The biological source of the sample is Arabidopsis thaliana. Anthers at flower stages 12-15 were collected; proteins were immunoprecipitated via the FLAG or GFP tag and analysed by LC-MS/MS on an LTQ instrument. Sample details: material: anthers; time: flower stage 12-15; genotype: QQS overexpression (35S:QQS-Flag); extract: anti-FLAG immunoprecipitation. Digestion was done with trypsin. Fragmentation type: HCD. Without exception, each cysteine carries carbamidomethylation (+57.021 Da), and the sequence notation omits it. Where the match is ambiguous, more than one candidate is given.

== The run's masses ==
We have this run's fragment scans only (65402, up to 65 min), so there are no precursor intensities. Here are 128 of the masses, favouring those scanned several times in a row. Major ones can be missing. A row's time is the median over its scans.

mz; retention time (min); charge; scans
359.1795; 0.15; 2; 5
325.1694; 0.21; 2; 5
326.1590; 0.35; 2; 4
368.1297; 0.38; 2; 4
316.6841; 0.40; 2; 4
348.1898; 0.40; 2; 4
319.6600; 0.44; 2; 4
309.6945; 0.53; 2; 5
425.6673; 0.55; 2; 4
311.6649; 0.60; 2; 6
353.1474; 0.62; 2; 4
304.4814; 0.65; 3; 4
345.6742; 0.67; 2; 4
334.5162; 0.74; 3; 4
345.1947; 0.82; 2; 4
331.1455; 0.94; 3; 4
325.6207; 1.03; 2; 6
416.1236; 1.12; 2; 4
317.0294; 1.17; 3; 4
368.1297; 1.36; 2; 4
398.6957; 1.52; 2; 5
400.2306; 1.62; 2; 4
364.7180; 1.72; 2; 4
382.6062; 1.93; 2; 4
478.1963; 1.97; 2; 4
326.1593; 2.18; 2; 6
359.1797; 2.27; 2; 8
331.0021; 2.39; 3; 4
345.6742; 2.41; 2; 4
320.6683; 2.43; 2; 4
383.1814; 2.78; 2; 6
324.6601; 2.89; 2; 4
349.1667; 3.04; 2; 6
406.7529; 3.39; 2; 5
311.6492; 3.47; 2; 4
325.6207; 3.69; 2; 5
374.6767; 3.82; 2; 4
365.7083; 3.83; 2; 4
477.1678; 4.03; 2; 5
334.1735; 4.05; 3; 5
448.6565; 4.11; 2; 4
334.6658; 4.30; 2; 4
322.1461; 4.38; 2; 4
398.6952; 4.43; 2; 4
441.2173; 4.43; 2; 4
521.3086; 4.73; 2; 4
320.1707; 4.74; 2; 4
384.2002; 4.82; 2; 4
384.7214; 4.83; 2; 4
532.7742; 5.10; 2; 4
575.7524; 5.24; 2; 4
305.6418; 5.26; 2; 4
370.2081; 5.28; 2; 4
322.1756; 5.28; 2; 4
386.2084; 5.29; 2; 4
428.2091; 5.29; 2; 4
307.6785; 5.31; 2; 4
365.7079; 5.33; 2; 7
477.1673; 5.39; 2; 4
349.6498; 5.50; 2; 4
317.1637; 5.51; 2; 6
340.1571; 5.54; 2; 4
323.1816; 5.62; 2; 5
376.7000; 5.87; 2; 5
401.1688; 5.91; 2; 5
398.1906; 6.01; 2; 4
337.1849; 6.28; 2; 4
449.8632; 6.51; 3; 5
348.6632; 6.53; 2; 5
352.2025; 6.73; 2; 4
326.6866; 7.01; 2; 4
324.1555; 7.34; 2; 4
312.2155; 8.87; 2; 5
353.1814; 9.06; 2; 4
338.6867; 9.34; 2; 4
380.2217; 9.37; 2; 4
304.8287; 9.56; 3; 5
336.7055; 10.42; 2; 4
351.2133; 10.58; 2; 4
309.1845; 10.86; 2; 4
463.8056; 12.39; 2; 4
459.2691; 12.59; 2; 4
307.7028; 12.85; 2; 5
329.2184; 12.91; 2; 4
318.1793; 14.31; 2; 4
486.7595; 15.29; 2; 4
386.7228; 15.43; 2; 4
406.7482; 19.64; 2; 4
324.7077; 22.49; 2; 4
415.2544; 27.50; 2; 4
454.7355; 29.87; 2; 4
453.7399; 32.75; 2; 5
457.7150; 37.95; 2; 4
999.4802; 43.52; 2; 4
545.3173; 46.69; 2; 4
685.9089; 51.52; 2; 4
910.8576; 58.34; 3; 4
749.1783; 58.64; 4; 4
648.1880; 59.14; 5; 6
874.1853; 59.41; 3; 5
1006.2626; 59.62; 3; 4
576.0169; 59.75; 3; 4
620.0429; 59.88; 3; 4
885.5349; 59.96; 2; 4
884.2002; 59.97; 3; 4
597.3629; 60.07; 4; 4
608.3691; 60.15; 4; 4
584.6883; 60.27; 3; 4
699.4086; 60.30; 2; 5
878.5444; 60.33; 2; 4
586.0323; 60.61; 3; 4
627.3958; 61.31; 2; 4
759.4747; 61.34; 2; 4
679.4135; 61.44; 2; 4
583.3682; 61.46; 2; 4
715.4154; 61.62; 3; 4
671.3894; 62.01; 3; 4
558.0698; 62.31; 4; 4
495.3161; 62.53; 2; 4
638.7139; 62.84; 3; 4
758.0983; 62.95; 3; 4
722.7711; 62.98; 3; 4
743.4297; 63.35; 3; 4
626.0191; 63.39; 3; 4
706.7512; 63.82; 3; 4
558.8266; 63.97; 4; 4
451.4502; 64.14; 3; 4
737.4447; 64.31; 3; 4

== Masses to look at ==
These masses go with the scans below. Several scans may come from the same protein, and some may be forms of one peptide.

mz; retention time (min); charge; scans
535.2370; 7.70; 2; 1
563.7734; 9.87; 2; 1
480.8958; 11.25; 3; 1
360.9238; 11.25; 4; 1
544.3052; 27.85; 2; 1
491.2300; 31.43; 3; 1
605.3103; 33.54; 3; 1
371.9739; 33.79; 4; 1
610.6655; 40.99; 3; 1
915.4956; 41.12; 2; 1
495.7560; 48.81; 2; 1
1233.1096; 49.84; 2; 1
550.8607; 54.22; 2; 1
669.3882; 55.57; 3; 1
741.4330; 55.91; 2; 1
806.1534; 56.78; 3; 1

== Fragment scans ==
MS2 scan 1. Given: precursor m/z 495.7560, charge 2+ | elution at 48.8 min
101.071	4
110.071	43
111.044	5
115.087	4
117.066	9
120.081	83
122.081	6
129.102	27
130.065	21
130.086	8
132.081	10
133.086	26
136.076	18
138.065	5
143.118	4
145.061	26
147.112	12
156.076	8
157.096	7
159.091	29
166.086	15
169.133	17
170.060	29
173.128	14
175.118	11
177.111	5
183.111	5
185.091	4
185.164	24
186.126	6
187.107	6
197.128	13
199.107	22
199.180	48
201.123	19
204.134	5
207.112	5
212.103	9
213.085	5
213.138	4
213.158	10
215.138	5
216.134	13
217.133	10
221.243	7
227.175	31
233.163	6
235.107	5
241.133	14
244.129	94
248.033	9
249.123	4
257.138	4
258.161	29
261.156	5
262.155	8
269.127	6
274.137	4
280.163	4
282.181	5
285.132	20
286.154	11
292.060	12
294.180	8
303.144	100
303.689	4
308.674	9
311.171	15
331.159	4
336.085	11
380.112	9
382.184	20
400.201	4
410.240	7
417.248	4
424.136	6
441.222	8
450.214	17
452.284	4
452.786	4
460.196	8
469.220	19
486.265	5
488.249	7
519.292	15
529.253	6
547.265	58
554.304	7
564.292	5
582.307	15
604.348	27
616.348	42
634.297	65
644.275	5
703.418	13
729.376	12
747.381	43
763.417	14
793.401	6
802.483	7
Peak assignments:
  166.09 y1
  303.14 y2
  450.21 y3
  547.27 y4
  274.14 y4^2
  634.30 y5
  747.38 y6
  145.06 b2
  244.13 b3
  285.13 y2-18
  529.25 y4-18
  729.38 y6-18
  117.07 a2
  216.13 a3
  382.18 internal PFH
  469.22 internal SPFH
  110.07 Imm-H
  120.08 Imm-F
Best match: SGVLSPFHF [0.99]
Protein: Probable cinnamyl alcohol dehydrogenase 9 (CAD9, P42734) (or a close relative)

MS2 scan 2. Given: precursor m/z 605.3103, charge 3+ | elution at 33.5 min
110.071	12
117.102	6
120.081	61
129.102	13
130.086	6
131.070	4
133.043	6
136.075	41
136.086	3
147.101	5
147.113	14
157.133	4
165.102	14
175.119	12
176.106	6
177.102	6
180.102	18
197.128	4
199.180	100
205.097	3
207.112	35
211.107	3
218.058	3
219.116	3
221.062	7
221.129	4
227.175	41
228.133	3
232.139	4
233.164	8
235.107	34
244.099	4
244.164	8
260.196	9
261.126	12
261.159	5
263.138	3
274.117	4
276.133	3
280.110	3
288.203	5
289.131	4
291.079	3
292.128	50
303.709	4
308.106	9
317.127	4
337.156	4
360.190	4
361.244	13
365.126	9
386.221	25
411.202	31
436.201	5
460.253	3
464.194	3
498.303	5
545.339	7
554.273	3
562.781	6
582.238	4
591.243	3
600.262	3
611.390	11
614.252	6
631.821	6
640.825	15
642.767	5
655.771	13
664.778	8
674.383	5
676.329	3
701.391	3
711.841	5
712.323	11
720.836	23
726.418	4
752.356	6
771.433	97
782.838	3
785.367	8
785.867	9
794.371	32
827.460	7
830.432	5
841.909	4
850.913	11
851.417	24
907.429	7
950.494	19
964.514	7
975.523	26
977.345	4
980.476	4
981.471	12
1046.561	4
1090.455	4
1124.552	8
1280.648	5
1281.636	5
Peak assignments:
  147.11 y1
  260.20 y2
  361.24 y3
  498.30 y4
  611.39 y5
  726.42 y6
  827.46 y7
  964.51 y8
  1124.55 y9
  562.78 y9^2
  1280.65 y11
  640.83 y11^2
  720.84 y12^2
  794.37 y13^2
  850.91 y14^2
  227.18 b2
  129.10 y1-18
  130.09 y1-17
  554.27 y9-17^2
  631.82 y11-18^2
  711.84 y12-18^2
  712.32 y12-17^2
  785.37 y13-18^2
  785.87 y13-17^2
  841.91 y14-18^2
  199.18 a2
  317.13 internal CGV
  365.13 internal FCG
  464.19 internal FCGV
  110.07 Imm-H
  120.08 Imm-F
  133.04 Imm-C(cam)
Best match: ILFCGVCHTDLHTIK [0.99]
Protein: Probable cinnamyl alcohol dehydrogenase 9 (CAD9, P42734)

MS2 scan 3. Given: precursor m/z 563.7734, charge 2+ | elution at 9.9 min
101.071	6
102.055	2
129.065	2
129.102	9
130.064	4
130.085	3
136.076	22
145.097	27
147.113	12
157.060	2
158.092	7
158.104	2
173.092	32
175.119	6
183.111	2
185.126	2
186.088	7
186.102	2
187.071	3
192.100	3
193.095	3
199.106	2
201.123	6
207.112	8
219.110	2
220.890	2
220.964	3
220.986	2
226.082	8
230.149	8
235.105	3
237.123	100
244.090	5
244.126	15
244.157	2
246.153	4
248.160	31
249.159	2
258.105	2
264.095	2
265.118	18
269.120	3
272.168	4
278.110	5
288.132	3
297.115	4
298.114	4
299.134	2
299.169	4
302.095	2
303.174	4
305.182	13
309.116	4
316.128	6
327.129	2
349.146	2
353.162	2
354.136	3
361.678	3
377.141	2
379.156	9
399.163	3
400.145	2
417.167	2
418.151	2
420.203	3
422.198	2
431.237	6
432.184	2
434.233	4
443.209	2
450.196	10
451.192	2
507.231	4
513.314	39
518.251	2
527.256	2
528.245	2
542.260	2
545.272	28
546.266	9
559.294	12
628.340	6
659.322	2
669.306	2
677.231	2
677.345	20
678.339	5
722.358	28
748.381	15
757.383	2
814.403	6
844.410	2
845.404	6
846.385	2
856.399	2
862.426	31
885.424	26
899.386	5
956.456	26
Peak assignments:
  147.11 y1
  248.16 y2
  305.18 y3
  420.20 y4
  677.35 y7
  748.38 y8
  862.43 y9
  265.12 b2
  379.16 b3
  450.20 b4
  129.10 y1-18
  130.09 y1-17
  230.15 y2-18
  844.41 y9-18
  845.40 y9-17
  432.18 b4-18
  545.27 b5-18
  237.12 a2
  158.09 internal NA-28
  185.13 internal AI
  186.09 internal NA
  299.17 internal NAI
  136.08 Imm-Y
Best match: TYNAIGSDGTK [0.99]
Protein: Probable cinnamyl alcohol dehydrogenase 9 (CAD9, P42734)

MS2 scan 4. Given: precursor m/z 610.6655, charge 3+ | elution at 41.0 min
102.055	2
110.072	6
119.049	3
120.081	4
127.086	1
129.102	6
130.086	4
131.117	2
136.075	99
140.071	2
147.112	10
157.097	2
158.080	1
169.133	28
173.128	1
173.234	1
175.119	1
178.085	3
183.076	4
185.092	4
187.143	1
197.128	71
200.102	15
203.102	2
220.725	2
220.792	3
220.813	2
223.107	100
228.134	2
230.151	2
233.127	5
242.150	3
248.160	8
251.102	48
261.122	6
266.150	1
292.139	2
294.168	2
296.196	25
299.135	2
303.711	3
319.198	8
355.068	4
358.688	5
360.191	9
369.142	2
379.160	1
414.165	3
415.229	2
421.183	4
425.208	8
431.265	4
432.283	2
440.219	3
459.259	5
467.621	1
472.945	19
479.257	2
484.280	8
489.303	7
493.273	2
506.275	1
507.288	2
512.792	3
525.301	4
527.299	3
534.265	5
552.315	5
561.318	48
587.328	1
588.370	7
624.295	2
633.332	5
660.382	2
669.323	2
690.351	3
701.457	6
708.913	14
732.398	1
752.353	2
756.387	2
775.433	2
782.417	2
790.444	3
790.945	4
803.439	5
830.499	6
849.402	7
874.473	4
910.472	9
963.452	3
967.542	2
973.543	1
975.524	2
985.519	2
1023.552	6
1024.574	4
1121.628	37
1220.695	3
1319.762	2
Peak assignments:
  147.11 y1
  248.16 y2
  319.20 y3
  432.28 y4
  489.30 y5
  588.37 y6
  701.46 y7
  830.50 y8
  484.28 y9^2
  1024.57 y10
  512.79 y10^2
  1121.63 y11
  561.32 y11^2
  1220.70 y12
  1319.76 y13
  660.38 y13^2
  708.91 y14^2
  472.95 y14^3
  790.44 y15^2
  527.30 y15^3
  251.10 b2
  414.17 b3
  129.10 y1-18
  130.09 y1-17
  230.15 y2-18
  552.32 y11-18^2
  223.11 a2
  157.10 internal VG
  169.13 internal PV-28
  197.13 internal PV
  233.13 internal YP-28
  242.15 internal GIA
  261.12 internal YP
  292.14 internal PGH
  296.20 internal PVV
  360.19 internal YPV
  421.18 internal PGHE
  459.26 internal YPVV
  479.26 internal HEIV
  534.27 internal PGHEI
  587.33 internal PVVPGH
  633.33 internal PGHEIV
  102.06 Imm-E
  110.07 Imm-H
  136.08 Imm-Y
  790.95 y15^2 iso1
Best match: SYYPVVPGHEIVGIATK [0.99]
Protein: Probable cinnamyl alcohol dehydrogenase 9 (CAD9, P42734)

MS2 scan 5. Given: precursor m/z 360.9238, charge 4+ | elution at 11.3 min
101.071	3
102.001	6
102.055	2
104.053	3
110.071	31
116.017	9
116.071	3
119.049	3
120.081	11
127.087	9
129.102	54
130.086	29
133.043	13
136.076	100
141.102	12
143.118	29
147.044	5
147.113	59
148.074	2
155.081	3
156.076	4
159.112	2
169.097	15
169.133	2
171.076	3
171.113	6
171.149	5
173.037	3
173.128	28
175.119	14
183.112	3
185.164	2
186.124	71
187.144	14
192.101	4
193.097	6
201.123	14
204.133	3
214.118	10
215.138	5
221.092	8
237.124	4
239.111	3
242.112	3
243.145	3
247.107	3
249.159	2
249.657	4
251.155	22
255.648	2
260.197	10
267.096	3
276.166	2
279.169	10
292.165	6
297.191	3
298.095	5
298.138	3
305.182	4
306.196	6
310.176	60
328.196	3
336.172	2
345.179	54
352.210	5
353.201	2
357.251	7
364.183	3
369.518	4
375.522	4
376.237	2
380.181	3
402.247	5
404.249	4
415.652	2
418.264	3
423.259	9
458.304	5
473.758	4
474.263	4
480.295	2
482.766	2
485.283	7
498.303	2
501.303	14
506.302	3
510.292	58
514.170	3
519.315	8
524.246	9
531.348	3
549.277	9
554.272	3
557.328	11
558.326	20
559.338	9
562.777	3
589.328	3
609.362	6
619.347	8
Against scan 2, the neutral mass is about 373.24 Da lighter. Shared peaks include that scan's y1, y2, y4 and y9^2.
Peak assignments:
  147.11 y1
  260.20 y2
  498.30 y4
  249.66 y4^2
  306.20 y5^2
  482.77 y8^2
  562.78 y9^2
  375.52 y9^3
  415.65 b7^2
  129.10 y1-18
  130.09 y1-17
  480.30 y4-18
  297.19 y5-18^2
  473.76 y8-18^2
  554.27 y9-17^2
  133.04 a1
  110.07 Imm-H
  474.26 y8-18^2 iso1
Best match: CGVCHTDLHTIK [0.98]
Protein: Probable cinnamyl alcohol dehydrogenase 9 (CAD9, P42734)

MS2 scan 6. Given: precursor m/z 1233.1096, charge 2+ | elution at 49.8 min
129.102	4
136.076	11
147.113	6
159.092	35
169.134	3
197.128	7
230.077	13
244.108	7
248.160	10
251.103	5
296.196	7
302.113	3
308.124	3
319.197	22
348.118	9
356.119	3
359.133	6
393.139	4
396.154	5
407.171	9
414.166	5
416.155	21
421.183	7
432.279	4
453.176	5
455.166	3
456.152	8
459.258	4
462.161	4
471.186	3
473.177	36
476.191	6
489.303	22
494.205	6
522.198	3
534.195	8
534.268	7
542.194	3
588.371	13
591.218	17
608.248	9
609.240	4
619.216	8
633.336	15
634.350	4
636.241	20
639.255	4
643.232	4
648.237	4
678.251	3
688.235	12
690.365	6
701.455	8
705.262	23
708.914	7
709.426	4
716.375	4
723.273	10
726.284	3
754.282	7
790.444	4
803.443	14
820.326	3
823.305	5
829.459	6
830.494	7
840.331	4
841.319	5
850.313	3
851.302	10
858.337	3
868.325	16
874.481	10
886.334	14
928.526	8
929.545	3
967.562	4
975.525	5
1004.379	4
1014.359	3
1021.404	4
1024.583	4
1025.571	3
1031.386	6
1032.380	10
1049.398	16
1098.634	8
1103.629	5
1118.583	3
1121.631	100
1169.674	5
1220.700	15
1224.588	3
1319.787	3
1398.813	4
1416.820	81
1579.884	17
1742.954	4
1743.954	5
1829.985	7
Relative to scan 4, this peptide measures about 635.23 Da heavier. The peaks in common include that scan's y6, y7, y8, y10, y11, y12, y14^2 and y15^2. Shifted by that mass: that scan's b2 to 886.33 (b7 here), b3 to 1049.40 (b8 here).
Peak assignments:
  147.11 y1
  248.16 y2
  319.20 y3
  432.28 y4
  489.30 y5
  588.37 y6
  701.46 y7
  830.49 y8
  967.56 y9
  1024.58 y10
  1121.63 y11
  1220.70 y12
  1416.82 y14
  708.91 y14^2
  1579.88 y15
  790.44 y15^2
  1742.95 y16
  1829.99 y17
  1118.58 y20^2
  230.08 b2
  416.16 b3
  473.18 b4
  636.24 b5
  723.27 b6
  886.33 b7
  1049.40 b8
  129.10 y1-18
  1103.63 y11-18
  1398.81 y14-18
  455.17 b4-18
  456.15 b4-17
  619.22 b5-17
  705.26 b6-18
  868.33 b7-18
  1031.39 b8-18
  1032.38 b8-17
  608.25 a5
  858.34 a7
  1021.40 a8
  1224.59 p-17^2
  169.13 internal PV-28
  197.13 internal PV
  244.11 internal WG
  251.10 internal YS
  296.20 internal PVV
  302.11 internal DW
  308.12 internal GYS
  359.13 internal DWG
  396.15 internal YSY-18
  407.17 internal WGY
  414.17 internal YSY
  421.18 internal PGHE
  459.26 internal YPVV
  471.19 internal GYSY
  494.21 internal WGYS
  522.20 internal DWGY
  534.27 internal PGHEI
  633.34 internal PGHEIV
  136.08 Imm-Y
  159.09 Imm-W
  1743.95 y16 iso1
Best match: NDWGYSYYPVVPGHEIVGIATK [0.99]
Protein: Probable cinnamyl alcohol dehydrogenase 9 (CAD9, P42734)

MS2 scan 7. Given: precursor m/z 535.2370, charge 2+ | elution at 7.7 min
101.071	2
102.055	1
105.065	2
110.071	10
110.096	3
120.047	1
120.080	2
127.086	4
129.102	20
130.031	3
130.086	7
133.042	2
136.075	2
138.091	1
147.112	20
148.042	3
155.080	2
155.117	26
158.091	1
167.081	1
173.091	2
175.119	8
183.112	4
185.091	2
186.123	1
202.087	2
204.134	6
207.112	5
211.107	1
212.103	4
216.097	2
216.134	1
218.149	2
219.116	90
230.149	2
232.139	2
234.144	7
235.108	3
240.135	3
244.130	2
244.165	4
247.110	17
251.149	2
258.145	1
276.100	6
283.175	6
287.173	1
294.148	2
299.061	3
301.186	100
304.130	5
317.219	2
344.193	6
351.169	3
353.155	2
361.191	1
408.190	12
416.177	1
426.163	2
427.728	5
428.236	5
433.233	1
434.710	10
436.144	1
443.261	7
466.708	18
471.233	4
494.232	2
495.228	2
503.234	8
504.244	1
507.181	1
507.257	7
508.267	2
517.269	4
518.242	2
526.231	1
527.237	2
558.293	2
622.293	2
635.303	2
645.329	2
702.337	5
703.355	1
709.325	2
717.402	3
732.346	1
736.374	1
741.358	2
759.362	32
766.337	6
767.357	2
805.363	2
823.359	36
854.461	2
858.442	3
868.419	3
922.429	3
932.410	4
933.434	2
Peak assignments:
  147.11 y1
  294.15 y2
  351.17 y3
  408.19 y4
  507.26 y5
  766.34 y8
  823.36 y9
  922.43 y10
  247.11 b2
  304.13 b3
  129.10 y1-18
  130.09 y1-17
  230.15 y2-64
  287.17 y3-64
  344.19 y4-64
  443.26 y5-64
  702.34 y8-64
  759.36 y9-64
  183.11 b2-64
  240.14 b3-64
  120.05 a1
  219.12 a2
  503.23 p-64^2
  526.23 p-18^2
Best match: M(+15.99)VGGSDVGGM(+15.99)K [0.99]
Protein: Probable cinnamyl alcohol dehydrogenase 9 (CAD9, P42734)

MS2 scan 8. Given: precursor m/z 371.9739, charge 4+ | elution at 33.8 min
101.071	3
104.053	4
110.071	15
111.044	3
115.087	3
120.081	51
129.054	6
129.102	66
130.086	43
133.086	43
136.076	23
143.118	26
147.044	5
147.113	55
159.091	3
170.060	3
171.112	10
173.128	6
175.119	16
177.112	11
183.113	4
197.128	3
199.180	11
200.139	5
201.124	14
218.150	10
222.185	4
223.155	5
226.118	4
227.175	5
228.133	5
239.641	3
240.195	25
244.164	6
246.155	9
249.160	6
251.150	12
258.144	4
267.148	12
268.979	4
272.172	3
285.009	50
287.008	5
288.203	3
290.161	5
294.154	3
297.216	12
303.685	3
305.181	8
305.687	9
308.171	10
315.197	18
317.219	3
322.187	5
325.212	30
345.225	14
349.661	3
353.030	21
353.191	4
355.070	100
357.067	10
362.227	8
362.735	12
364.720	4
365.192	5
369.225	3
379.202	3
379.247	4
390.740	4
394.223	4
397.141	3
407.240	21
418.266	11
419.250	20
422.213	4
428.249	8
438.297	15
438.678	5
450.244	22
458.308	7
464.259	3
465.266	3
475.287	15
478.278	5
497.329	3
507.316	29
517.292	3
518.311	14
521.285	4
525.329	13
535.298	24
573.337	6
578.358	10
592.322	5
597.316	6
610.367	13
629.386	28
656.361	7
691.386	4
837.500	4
Peak assignments:
  147.11 y1
  317.22 y3
  610.37 y6
  305.69 y6^2
  362.23 y7^2
  390.74 y8^2
  837.50 y9
  419.25 y9^2
  251.15 b2
  308.17 b3
  407.24 b4
  478.28 b5
  239.64 b5^2
  535.30 b6
  129.10 y1-18
  130.09 y1-17
  290.16 b3-18
  517.29 b6-18
  223.16 a2
  379.25 a4
  228.13 internal GVA
  294.15 internal GHV
  365.19 internal GLGH
  110.07 Imm-H
Best match: HLGVAGLGGLGHVAVK [0.95]
Protein: Probable cinnamyl alcohol dehydrogenase 9 (CAD9, P42734)

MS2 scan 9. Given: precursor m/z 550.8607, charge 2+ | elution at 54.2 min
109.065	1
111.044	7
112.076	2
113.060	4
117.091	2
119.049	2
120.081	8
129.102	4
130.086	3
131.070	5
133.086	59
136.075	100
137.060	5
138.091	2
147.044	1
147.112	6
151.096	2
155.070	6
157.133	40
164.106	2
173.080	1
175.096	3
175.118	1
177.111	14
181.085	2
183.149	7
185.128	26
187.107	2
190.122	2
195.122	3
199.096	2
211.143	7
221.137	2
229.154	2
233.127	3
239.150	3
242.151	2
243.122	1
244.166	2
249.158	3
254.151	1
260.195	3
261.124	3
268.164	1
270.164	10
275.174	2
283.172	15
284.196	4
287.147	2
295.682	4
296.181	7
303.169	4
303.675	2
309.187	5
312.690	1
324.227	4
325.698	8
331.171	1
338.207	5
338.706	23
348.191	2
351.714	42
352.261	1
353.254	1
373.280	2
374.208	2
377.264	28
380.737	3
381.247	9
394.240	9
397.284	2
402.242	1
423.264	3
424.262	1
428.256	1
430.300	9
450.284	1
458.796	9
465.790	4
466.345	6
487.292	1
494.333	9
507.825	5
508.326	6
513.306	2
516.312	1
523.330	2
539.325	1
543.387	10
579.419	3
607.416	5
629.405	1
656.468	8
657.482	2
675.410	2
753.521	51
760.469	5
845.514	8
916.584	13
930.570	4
Peak assignments:
  147.11 y1
  260.20 y2
  373.28 y3
  430.30 y4
  543.39 y5
  656.47 y6
  753.52 y7
  377.26 y7^2
  916.58 y8
  458.80 y8^2
  185.13 b2
  348.19 b3
  129.10 y1-18
  130.09 y1-17
  450.28 y8-17^2
  157.13 a2
  183.15 internal PL-28
  211.14 internal PL
  233.13 internal YP-28
  261.12 internal YP
  284.20 internal LLG
  324.23 internal PLL
  374.21 internal LYP
  381.25 internal PLLG
  487.29 internal LYPL
  494.33 internal PLLGL
  607.42 internal PLLGLL
  136.08 Imm-Y
Best match: ALYPLLGLLK [0.99]
Protein: Probable cinnamyl alcohol dehydrogenase 9 (CAD9, P42734)

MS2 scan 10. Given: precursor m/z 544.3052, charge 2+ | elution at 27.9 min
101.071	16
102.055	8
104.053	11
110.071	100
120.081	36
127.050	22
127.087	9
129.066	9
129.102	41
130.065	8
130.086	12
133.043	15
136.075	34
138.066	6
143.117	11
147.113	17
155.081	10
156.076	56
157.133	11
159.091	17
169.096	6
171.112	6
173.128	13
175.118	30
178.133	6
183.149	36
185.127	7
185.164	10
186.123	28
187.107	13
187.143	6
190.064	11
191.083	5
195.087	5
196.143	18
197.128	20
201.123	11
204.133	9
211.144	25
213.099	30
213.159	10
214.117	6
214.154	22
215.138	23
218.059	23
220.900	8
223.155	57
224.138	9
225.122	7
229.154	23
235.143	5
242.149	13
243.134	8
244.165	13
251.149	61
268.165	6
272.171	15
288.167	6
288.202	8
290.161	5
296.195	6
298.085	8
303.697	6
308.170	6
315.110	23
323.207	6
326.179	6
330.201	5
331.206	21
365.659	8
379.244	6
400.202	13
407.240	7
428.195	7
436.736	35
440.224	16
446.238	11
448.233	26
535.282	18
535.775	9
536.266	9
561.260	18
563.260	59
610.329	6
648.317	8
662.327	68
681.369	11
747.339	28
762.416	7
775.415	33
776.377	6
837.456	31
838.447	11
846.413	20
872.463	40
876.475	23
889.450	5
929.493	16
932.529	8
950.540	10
Compared with scan 8, this peptide measures about 397.27 Da lighter. The peaks in common include that scan's b2, b3 and b4. Shifted by that mass: scan 8's y6 to 213.10 (y2 here), y9 to 440.22 (y5 here).
Peak assignments:
  156.08 y1
  213.10 y2
  326.18 y3
  440.22 y5
  610.33 y7
  681.37 y8
  837.46 y10
  950.54 y11
  251.15 b2
  308.17 b3
  407.24 b4
  932.53 b11
  138.07 y1-18
  195.09 y2-18
  290.16 b3-18
  223.16 a2
  379.24 a4
  242.15 internal AGL
  110.07 Imm-H
Best match: HLGVAGLGGLGH [0.99]
Protein: Probable cinnamyl alcohol dehydrogenase 9 (CAD9, P42734)

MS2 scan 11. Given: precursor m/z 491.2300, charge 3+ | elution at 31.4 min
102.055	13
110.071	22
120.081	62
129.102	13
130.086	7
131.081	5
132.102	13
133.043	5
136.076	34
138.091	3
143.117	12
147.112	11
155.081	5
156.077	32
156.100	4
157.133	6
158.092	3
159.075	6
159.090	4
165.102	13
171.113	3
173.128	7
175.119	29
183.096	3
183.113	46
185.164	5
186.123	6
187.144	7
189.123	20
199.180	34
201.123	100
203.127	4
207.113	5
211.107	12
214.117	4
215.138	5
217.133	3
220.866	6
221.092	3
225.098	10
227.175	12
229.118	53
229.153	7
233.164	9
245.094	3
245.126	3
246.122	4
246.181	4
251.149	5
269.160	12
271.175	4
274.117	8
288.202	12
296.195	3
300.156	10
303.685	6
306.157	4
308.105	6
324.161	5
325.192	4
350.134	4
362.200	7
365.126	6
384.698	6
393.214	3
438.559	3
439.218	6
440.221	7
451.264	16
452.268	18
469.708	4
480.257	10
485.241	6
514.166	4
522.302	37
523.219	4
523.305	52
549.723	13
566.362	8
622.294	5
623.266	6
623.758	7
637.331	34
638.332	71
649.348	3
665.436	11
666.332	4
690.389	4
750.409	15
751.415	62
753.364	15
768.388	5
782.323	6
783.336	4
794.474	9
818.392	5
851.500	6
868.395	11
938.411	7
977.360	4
Relative to scan 2, the neutral mass is about 342.24 Da lighter. Recurring here: that scan's b2. Shifted by that mass, divided by the ion's charge: scan 2's y9 to 782.32 (y6 here), y11 to 938.41 (y8 here), y11^2 to 469.71 (y8^2 here), y12^2 to 549.72 (y9^2 here).
Peak assignments:
  156.08 y1
  269.16 y2
  622.29 y5
  782.32 y6
  938.41 y8
  469.71 y8^2
  549.72 y9^2
  623.27 y10^2
  227.18 b2
  251.15 y2-18
  199.18 a2
  110.07 Imm-H
  120.08 Imm-F
  133.04 Imm-C(cam)
Best match: ILFCGVCHTDLH [0.90]
Protein: Probable cinnamyl alcohol dehydrogenase 9 (CAD9, P42734)

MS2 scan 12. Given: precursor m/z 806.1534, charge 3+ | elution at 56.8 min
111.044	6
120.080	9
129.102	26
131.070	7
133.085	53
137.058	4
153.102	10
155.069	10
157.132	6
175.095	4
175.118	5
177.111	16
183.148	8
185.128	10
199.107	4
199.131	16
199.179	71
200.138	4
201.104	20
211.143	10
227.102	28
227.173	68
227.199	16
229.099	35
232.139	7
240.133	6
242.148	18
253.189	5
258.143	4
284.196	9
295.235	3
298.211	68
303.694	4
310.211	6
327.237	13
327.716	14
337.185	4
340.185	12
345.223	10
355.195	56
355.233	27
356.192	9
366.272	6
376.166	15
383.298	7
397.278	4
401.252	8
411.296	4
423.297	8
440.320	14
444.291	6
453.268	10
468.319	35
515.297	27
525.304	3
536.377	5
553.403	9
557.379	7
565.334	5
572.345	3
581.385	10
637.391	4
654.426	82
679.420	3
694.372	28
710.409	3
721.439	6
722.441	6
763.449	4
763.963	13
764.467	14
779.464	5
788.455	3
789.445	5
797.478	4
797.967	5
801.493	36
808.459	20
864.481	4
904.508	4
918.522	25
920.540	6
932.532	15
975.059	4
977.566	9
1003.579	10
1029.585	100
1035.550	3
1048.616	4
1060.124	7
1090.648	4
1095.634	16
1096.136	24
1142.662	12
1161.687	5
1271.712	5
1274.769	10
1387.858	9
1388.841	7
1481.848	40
Peak assignments:
  175.12 y1
  232.14 y2
  345.22 y3
  444.29 y4
  557.38 y5
  654.43 y6
  327.72 y6^2
  801.49 y7
  401.25 y7^2
  932.53 y8
  1029.59 y9
  515.30 y9^2
  1142.66 y10
  1271.71 y11
  1481.85 y13
  918.52 y16^2
  975.06 y17^2
  1003.58 y18^2
  1060.12 y19^2
  1095.63 y20^2
  227.17 b2
  298.21 b3
  411.30 b4
  468.32 b5
  1274.77 b12
  1387.86 b13
  199.18 a2
  383.30 a4
  440.32 a5
  157.13 internal IA-28
  183.15 internal LP-28
  185.13 internal IA
  199.11 internal PE-28
  201.10 internal PM-28
  211.14 internal LP
  227.10 internal PE
  229.10 internal PM
  240.13 internal EK-18
  242.15 internal ALG
  258.14 internal EK
  284.20 internal LGL
  310.21 internal PLV
  337.19 internal PEK-18
  340.19 internal LPE
  355.20 internal PEK
  355.23 internal IALG
  376.17 internal PMF
  423.30 internal PLVL
  453.27 internal PLEL
  565.33 internal PEKPL
  694.37 internal PEKPLE
  120.08 Imm-F
  1096.14 y20^2 iso1
Best match: LIALGLPEKPLELPMFPLVLGR [0.99]
Protein: Probable cinnamyl alcohol dehydrogenase 9 (CAD9, P42734)

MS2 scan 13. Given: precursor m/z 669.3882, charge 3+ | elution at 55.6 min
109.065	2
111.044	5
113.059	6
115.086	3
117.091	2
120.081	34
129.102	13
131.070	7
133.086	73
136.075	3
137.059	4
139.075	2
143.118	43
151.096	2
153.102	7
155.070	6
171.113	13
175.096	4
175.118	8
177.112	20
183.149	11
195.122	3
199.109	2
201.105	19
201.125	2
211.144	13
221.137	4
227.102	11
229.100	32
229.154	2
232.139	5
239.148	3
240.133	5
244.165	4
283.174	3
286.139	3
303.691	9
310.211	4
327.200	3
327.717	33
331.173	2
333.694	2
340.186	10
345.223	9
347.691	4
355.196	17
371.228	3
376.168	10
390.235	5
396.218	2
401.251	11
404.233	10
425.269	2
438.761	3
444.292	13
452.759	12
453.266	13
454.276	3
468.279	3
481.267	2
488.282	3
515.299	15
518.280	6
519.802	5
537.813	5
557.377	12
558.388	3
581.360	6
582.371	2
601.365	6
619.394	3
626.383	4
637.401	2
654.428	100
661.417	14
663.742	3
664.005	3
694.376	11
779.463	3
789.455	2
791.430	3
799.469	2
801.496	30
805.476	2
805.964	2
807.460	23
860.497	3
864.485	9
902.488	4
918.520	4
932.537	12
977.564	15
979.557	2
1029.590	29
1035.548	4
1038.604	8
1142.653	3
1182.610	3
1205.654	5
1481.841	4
Relative to scan 12, this peptide measures about 410.30 Da lighter. Shared peaks include scan 12's y6^2, y7, y7^2, y8, y9, y9^2, y13 and y16^2. Moved by the same mass: that scan's b12 to 864.49 (b8 here), b13 to 977.56 (b9 here).
Peak assignments:
  175.12 y1
  232.14 y2
  345.22 y3
  444.29 y4
  557.38 y5
  654.43 y6
  327.72 y6^2
  801.50 y7
  401.25 y7^2
  932.54 y8
  1029.59 y9
  515.30 y9^2
  1481.84 y13
  805.48 y14^2
  918.52 y16^2
  171.11 b2
  864.49 b8
  977.56 b9
  537.81 b10^2
  1205.65 b11
  637.40 y6-17
  153.10 b2-18
  143.12 a2
  183.15 internal LP-28
  199.11 internal PE-28
  201.11 internal PM-28
  211.14 internal LP
  227.10 internal PE
  229.10 internal PM
  310.21 internal PLV
  340.19 internal LPE
  355.20 internal PEK
  376.17 internal PMF
  453.27 internal PLEL
  468.28 internal LPEK
  694.38 internal PEKPLE
  120.08 Imm-F
Best match: GLPEKPLELPMFPLVLGR [0.99]
Protein: Probable cinnamyl alcohol dehydrogenase 9 (CAD9, P42734)

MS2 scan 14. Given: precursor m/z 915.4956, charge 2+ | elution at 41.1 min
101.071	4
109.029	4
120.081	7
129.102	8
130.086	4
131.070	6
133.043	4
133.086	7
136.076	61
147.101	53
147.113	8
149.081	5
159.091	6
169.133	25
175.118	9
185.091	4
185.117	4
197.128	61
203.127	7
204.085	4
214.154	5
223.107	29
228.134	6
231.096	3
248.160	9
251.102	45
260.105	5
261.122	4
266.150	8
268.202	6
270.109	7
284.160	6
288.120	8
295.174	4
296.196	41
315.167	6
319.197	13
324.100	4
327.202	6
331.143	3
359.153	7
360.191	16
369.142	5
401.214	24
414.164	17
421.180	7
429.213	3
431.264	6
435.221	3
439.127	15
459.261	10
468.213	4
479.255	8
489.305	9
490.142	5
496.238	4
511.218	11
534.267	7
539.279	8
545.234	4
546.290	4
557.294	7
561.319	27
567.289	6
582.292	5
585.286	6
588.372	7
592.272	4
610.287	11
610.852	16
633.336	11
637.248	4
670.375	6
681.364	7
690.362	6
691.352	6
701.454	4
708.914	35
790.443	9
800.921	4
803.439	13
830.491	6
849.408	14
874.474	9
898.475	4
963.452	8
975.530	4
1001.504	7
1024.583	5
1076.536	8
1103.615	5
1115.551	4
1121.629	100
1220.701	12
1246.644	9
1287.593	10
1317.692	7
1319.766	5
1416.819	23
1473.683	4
The same neutral mass as scan 4, at another charge and at about the same time. Shared peaks include scan 4's y8, y10, y11, y11^2, y12, y13, y14^2 and y15^2.
Peak assignments:
  147.11 y1
  248.16 y2
  319.20 y3
  489.31 y5
  588.37 y6
  701.45 y7
  830.49 y8
  1024.58 y10
  1121.63 y11
  561.32 y11^2
  1220.70 y12
  610.85 y12^2
  1319.77 y13
  1416.82 y14
  708.91 y14^2
  790.44 y15^2
  251.10 b2
  414.16 b3
  511.22 b4
  610.29 b5
  129.10 y1-18
  130.09 y1-17
  1103.62 y11-18
  592.27 b5-18
  223.11 a2
  582.29 a5
  169.13 internal PV-28
  197.13 internal PV
  261.12 internal YP
  296.20 internal PVV
  360.19 internal YPV
  421.18 internal PGHE
  459.26 internal YPVV
  534.27 internal PGHEI
  633.34 internal PGHEIV
  136.08 Imm-Y
Best match: SYYPVVPGHEIVGIATK [0.99]
Protein: Probable cinnamyl alcohol dehydrogenase 9 (CAD9, P42734)

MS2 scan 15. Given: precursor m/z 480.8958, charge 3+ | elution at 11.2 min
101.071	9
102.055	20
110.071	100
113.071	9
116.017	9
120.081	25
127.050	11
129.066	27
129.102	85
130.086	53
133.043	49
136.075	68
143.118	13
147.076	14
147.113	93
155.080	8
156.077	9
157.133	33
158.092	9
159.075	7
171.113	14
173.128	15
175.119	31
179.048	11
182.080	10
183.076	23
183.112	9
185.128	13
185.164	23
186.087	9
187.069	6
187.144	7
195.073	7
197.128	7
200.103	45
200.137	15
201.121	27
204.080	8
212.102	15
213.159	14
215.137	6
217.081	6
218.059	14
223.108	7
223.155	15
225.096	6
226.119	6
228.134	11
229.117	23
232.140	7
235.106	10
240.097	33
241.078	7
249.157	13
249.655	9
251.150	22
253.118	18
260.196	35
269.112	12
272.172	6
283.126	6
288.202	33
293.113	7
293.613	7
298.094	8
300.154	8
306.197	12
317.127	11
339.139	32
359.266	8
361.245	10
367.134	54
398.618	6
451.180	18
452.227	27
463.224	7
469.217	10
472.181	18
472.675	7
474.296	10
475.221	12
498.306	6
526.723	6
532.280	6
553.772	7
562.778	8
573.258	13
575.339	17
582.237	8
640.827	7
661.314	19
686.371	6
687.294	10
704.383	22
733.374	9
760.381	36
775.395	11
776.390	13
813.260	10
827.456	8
Same neutral mass as scan 5, at another charge and at about the same time. Recurring here: that scan's y1, y2, y4, y4^2, y5^2 and y9^2.
Peak assignments:
  147.11 y1
  260.20 y2
  361.25 y3
  498.31 y4
  249.66 y4^2
  306.20 y5^2
  827.46 y7
  562.78 y9^2
  640.83 y11^2
  218.06 b2
  317.13 b3
  129.10 y1-18
  130.09 y1-17
  553.77 y9-18^2
  582.24 b10-18^2
  133.04 a1
  475.22 p-17^3
  110.07 Imm-H
Best match: CGVCHTDLHTIK [0.99]
Protein: Probable cinnamyl alcohol dehydrogenase 9 (CAD9, P42734)

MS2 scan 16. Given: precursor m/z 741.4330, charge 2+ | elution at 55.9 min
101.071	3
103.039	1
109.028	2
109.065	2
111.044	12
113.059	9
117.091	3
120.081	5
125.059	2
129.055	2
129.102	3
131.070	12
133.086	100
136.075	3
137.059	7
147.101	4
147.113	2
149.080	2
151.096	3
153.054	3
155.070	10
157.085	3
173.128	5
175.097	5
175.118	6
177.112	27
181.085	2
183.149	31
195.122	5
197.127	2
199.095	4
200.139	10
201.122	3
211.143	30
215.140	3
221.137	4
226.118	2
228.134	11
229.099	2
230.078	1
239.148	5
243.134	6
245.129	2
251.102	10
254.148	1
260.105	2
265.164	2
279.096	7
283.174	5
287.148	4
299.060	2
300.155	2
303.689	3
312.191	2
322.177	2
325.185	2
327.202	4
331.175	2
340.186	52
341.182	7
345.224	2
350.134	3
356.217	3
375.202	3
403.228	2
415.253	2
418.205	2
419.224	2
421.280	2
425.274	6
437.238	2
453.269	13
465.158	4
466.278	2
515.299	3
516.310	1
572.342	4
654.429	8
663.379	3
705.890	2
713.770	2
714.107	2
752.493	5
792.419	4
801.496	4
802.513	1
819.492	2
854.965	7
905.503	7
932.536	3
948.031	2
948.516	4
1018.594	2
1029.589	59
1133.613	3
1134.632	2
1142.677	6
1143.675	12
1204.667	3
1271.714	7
Compared with scan 13, this peptide measures about 524.29 Da lighter. Shared peaks include that scan's y1, y3, y6, y7, y8, y9 and y9^2. Moved by the same mass: that scan's b8 to 340.19 (b3 here), b9 to 453.27 (b4 here).
Peak assignments:
  175.12 y1
  345.22 y3
  654.43 y6
  801.50 y7
  932.54 y8
  1029.59 y9
  515.30 y9^2
  1142.68 y10
  1271.71 y11
  211.14 b2
  340.19 b3
  453.27 b4
  322.18 b3-18
  183.15 a2
  312.19 a3
  425.27 a4
  356.22 internal LEL
  120.08 Imm-F
Best match: PLELPMFPLVLGR [0.99]
Protein: Probable cinnamyl alcohol dehydrogenase 9 (CAD9, P42734)

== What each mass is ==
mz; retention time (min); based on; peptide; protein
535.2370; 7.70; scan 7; M(+15.99)VGGSDVGGM(+15.99)K; CAD9
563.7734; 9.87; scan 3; TYNAIGSDGTK; CAD9
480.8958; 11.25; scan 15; CGVCHTDLHTIK; CAD9
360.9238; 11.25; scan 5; CGVCHTDLHTIK; CAD9
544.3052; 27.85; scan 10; HLGVAGLGGLGH; CAD9
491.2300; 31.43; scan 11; ILFCGVCHTDLH; CAD9
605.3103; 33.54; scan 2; ILFCGVCHTDLHTIK; CAD9
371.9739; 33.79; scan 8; HLGVAGLGGLGHVAVK; CAD9
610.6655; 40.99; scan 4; SYYPVVPGHEIVGIATK; CAD9
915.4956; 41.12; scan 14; SYYPVVPGHEIVGIATK; CAD9
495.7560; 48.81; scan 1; SGVLSPFHF; CAD9 (or a close relative)
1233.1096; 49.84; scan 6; NDWGYSYYPVVPGHEIVGIATK; CAD9
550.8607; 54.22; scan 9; ALYPLLGLLK; CAD9
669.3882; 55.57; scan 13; GLPEKPLELPMFPLVLGR; CAD9
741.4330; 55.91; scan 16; PLELPMFPLVLGR; CAD9
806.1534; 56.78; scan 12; LIALGLPEKPLELPMFPLVLGR; CAD9

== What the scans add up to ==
- Scans 1, 2, 3, 4, 5, 6, 7, 8, 9, 10, 11, 12, 13, 14, 15 and 16: 14 peptides of Probable cinnamyl alcohol dehydrogenase 9 (CAD9, P42734). These scans cover residues 22-30, 44-80, 123-133, 186-201, 260-269, 274-295 and 297-307 of its 360 residues. 1 of the peptides could also come from a close relative.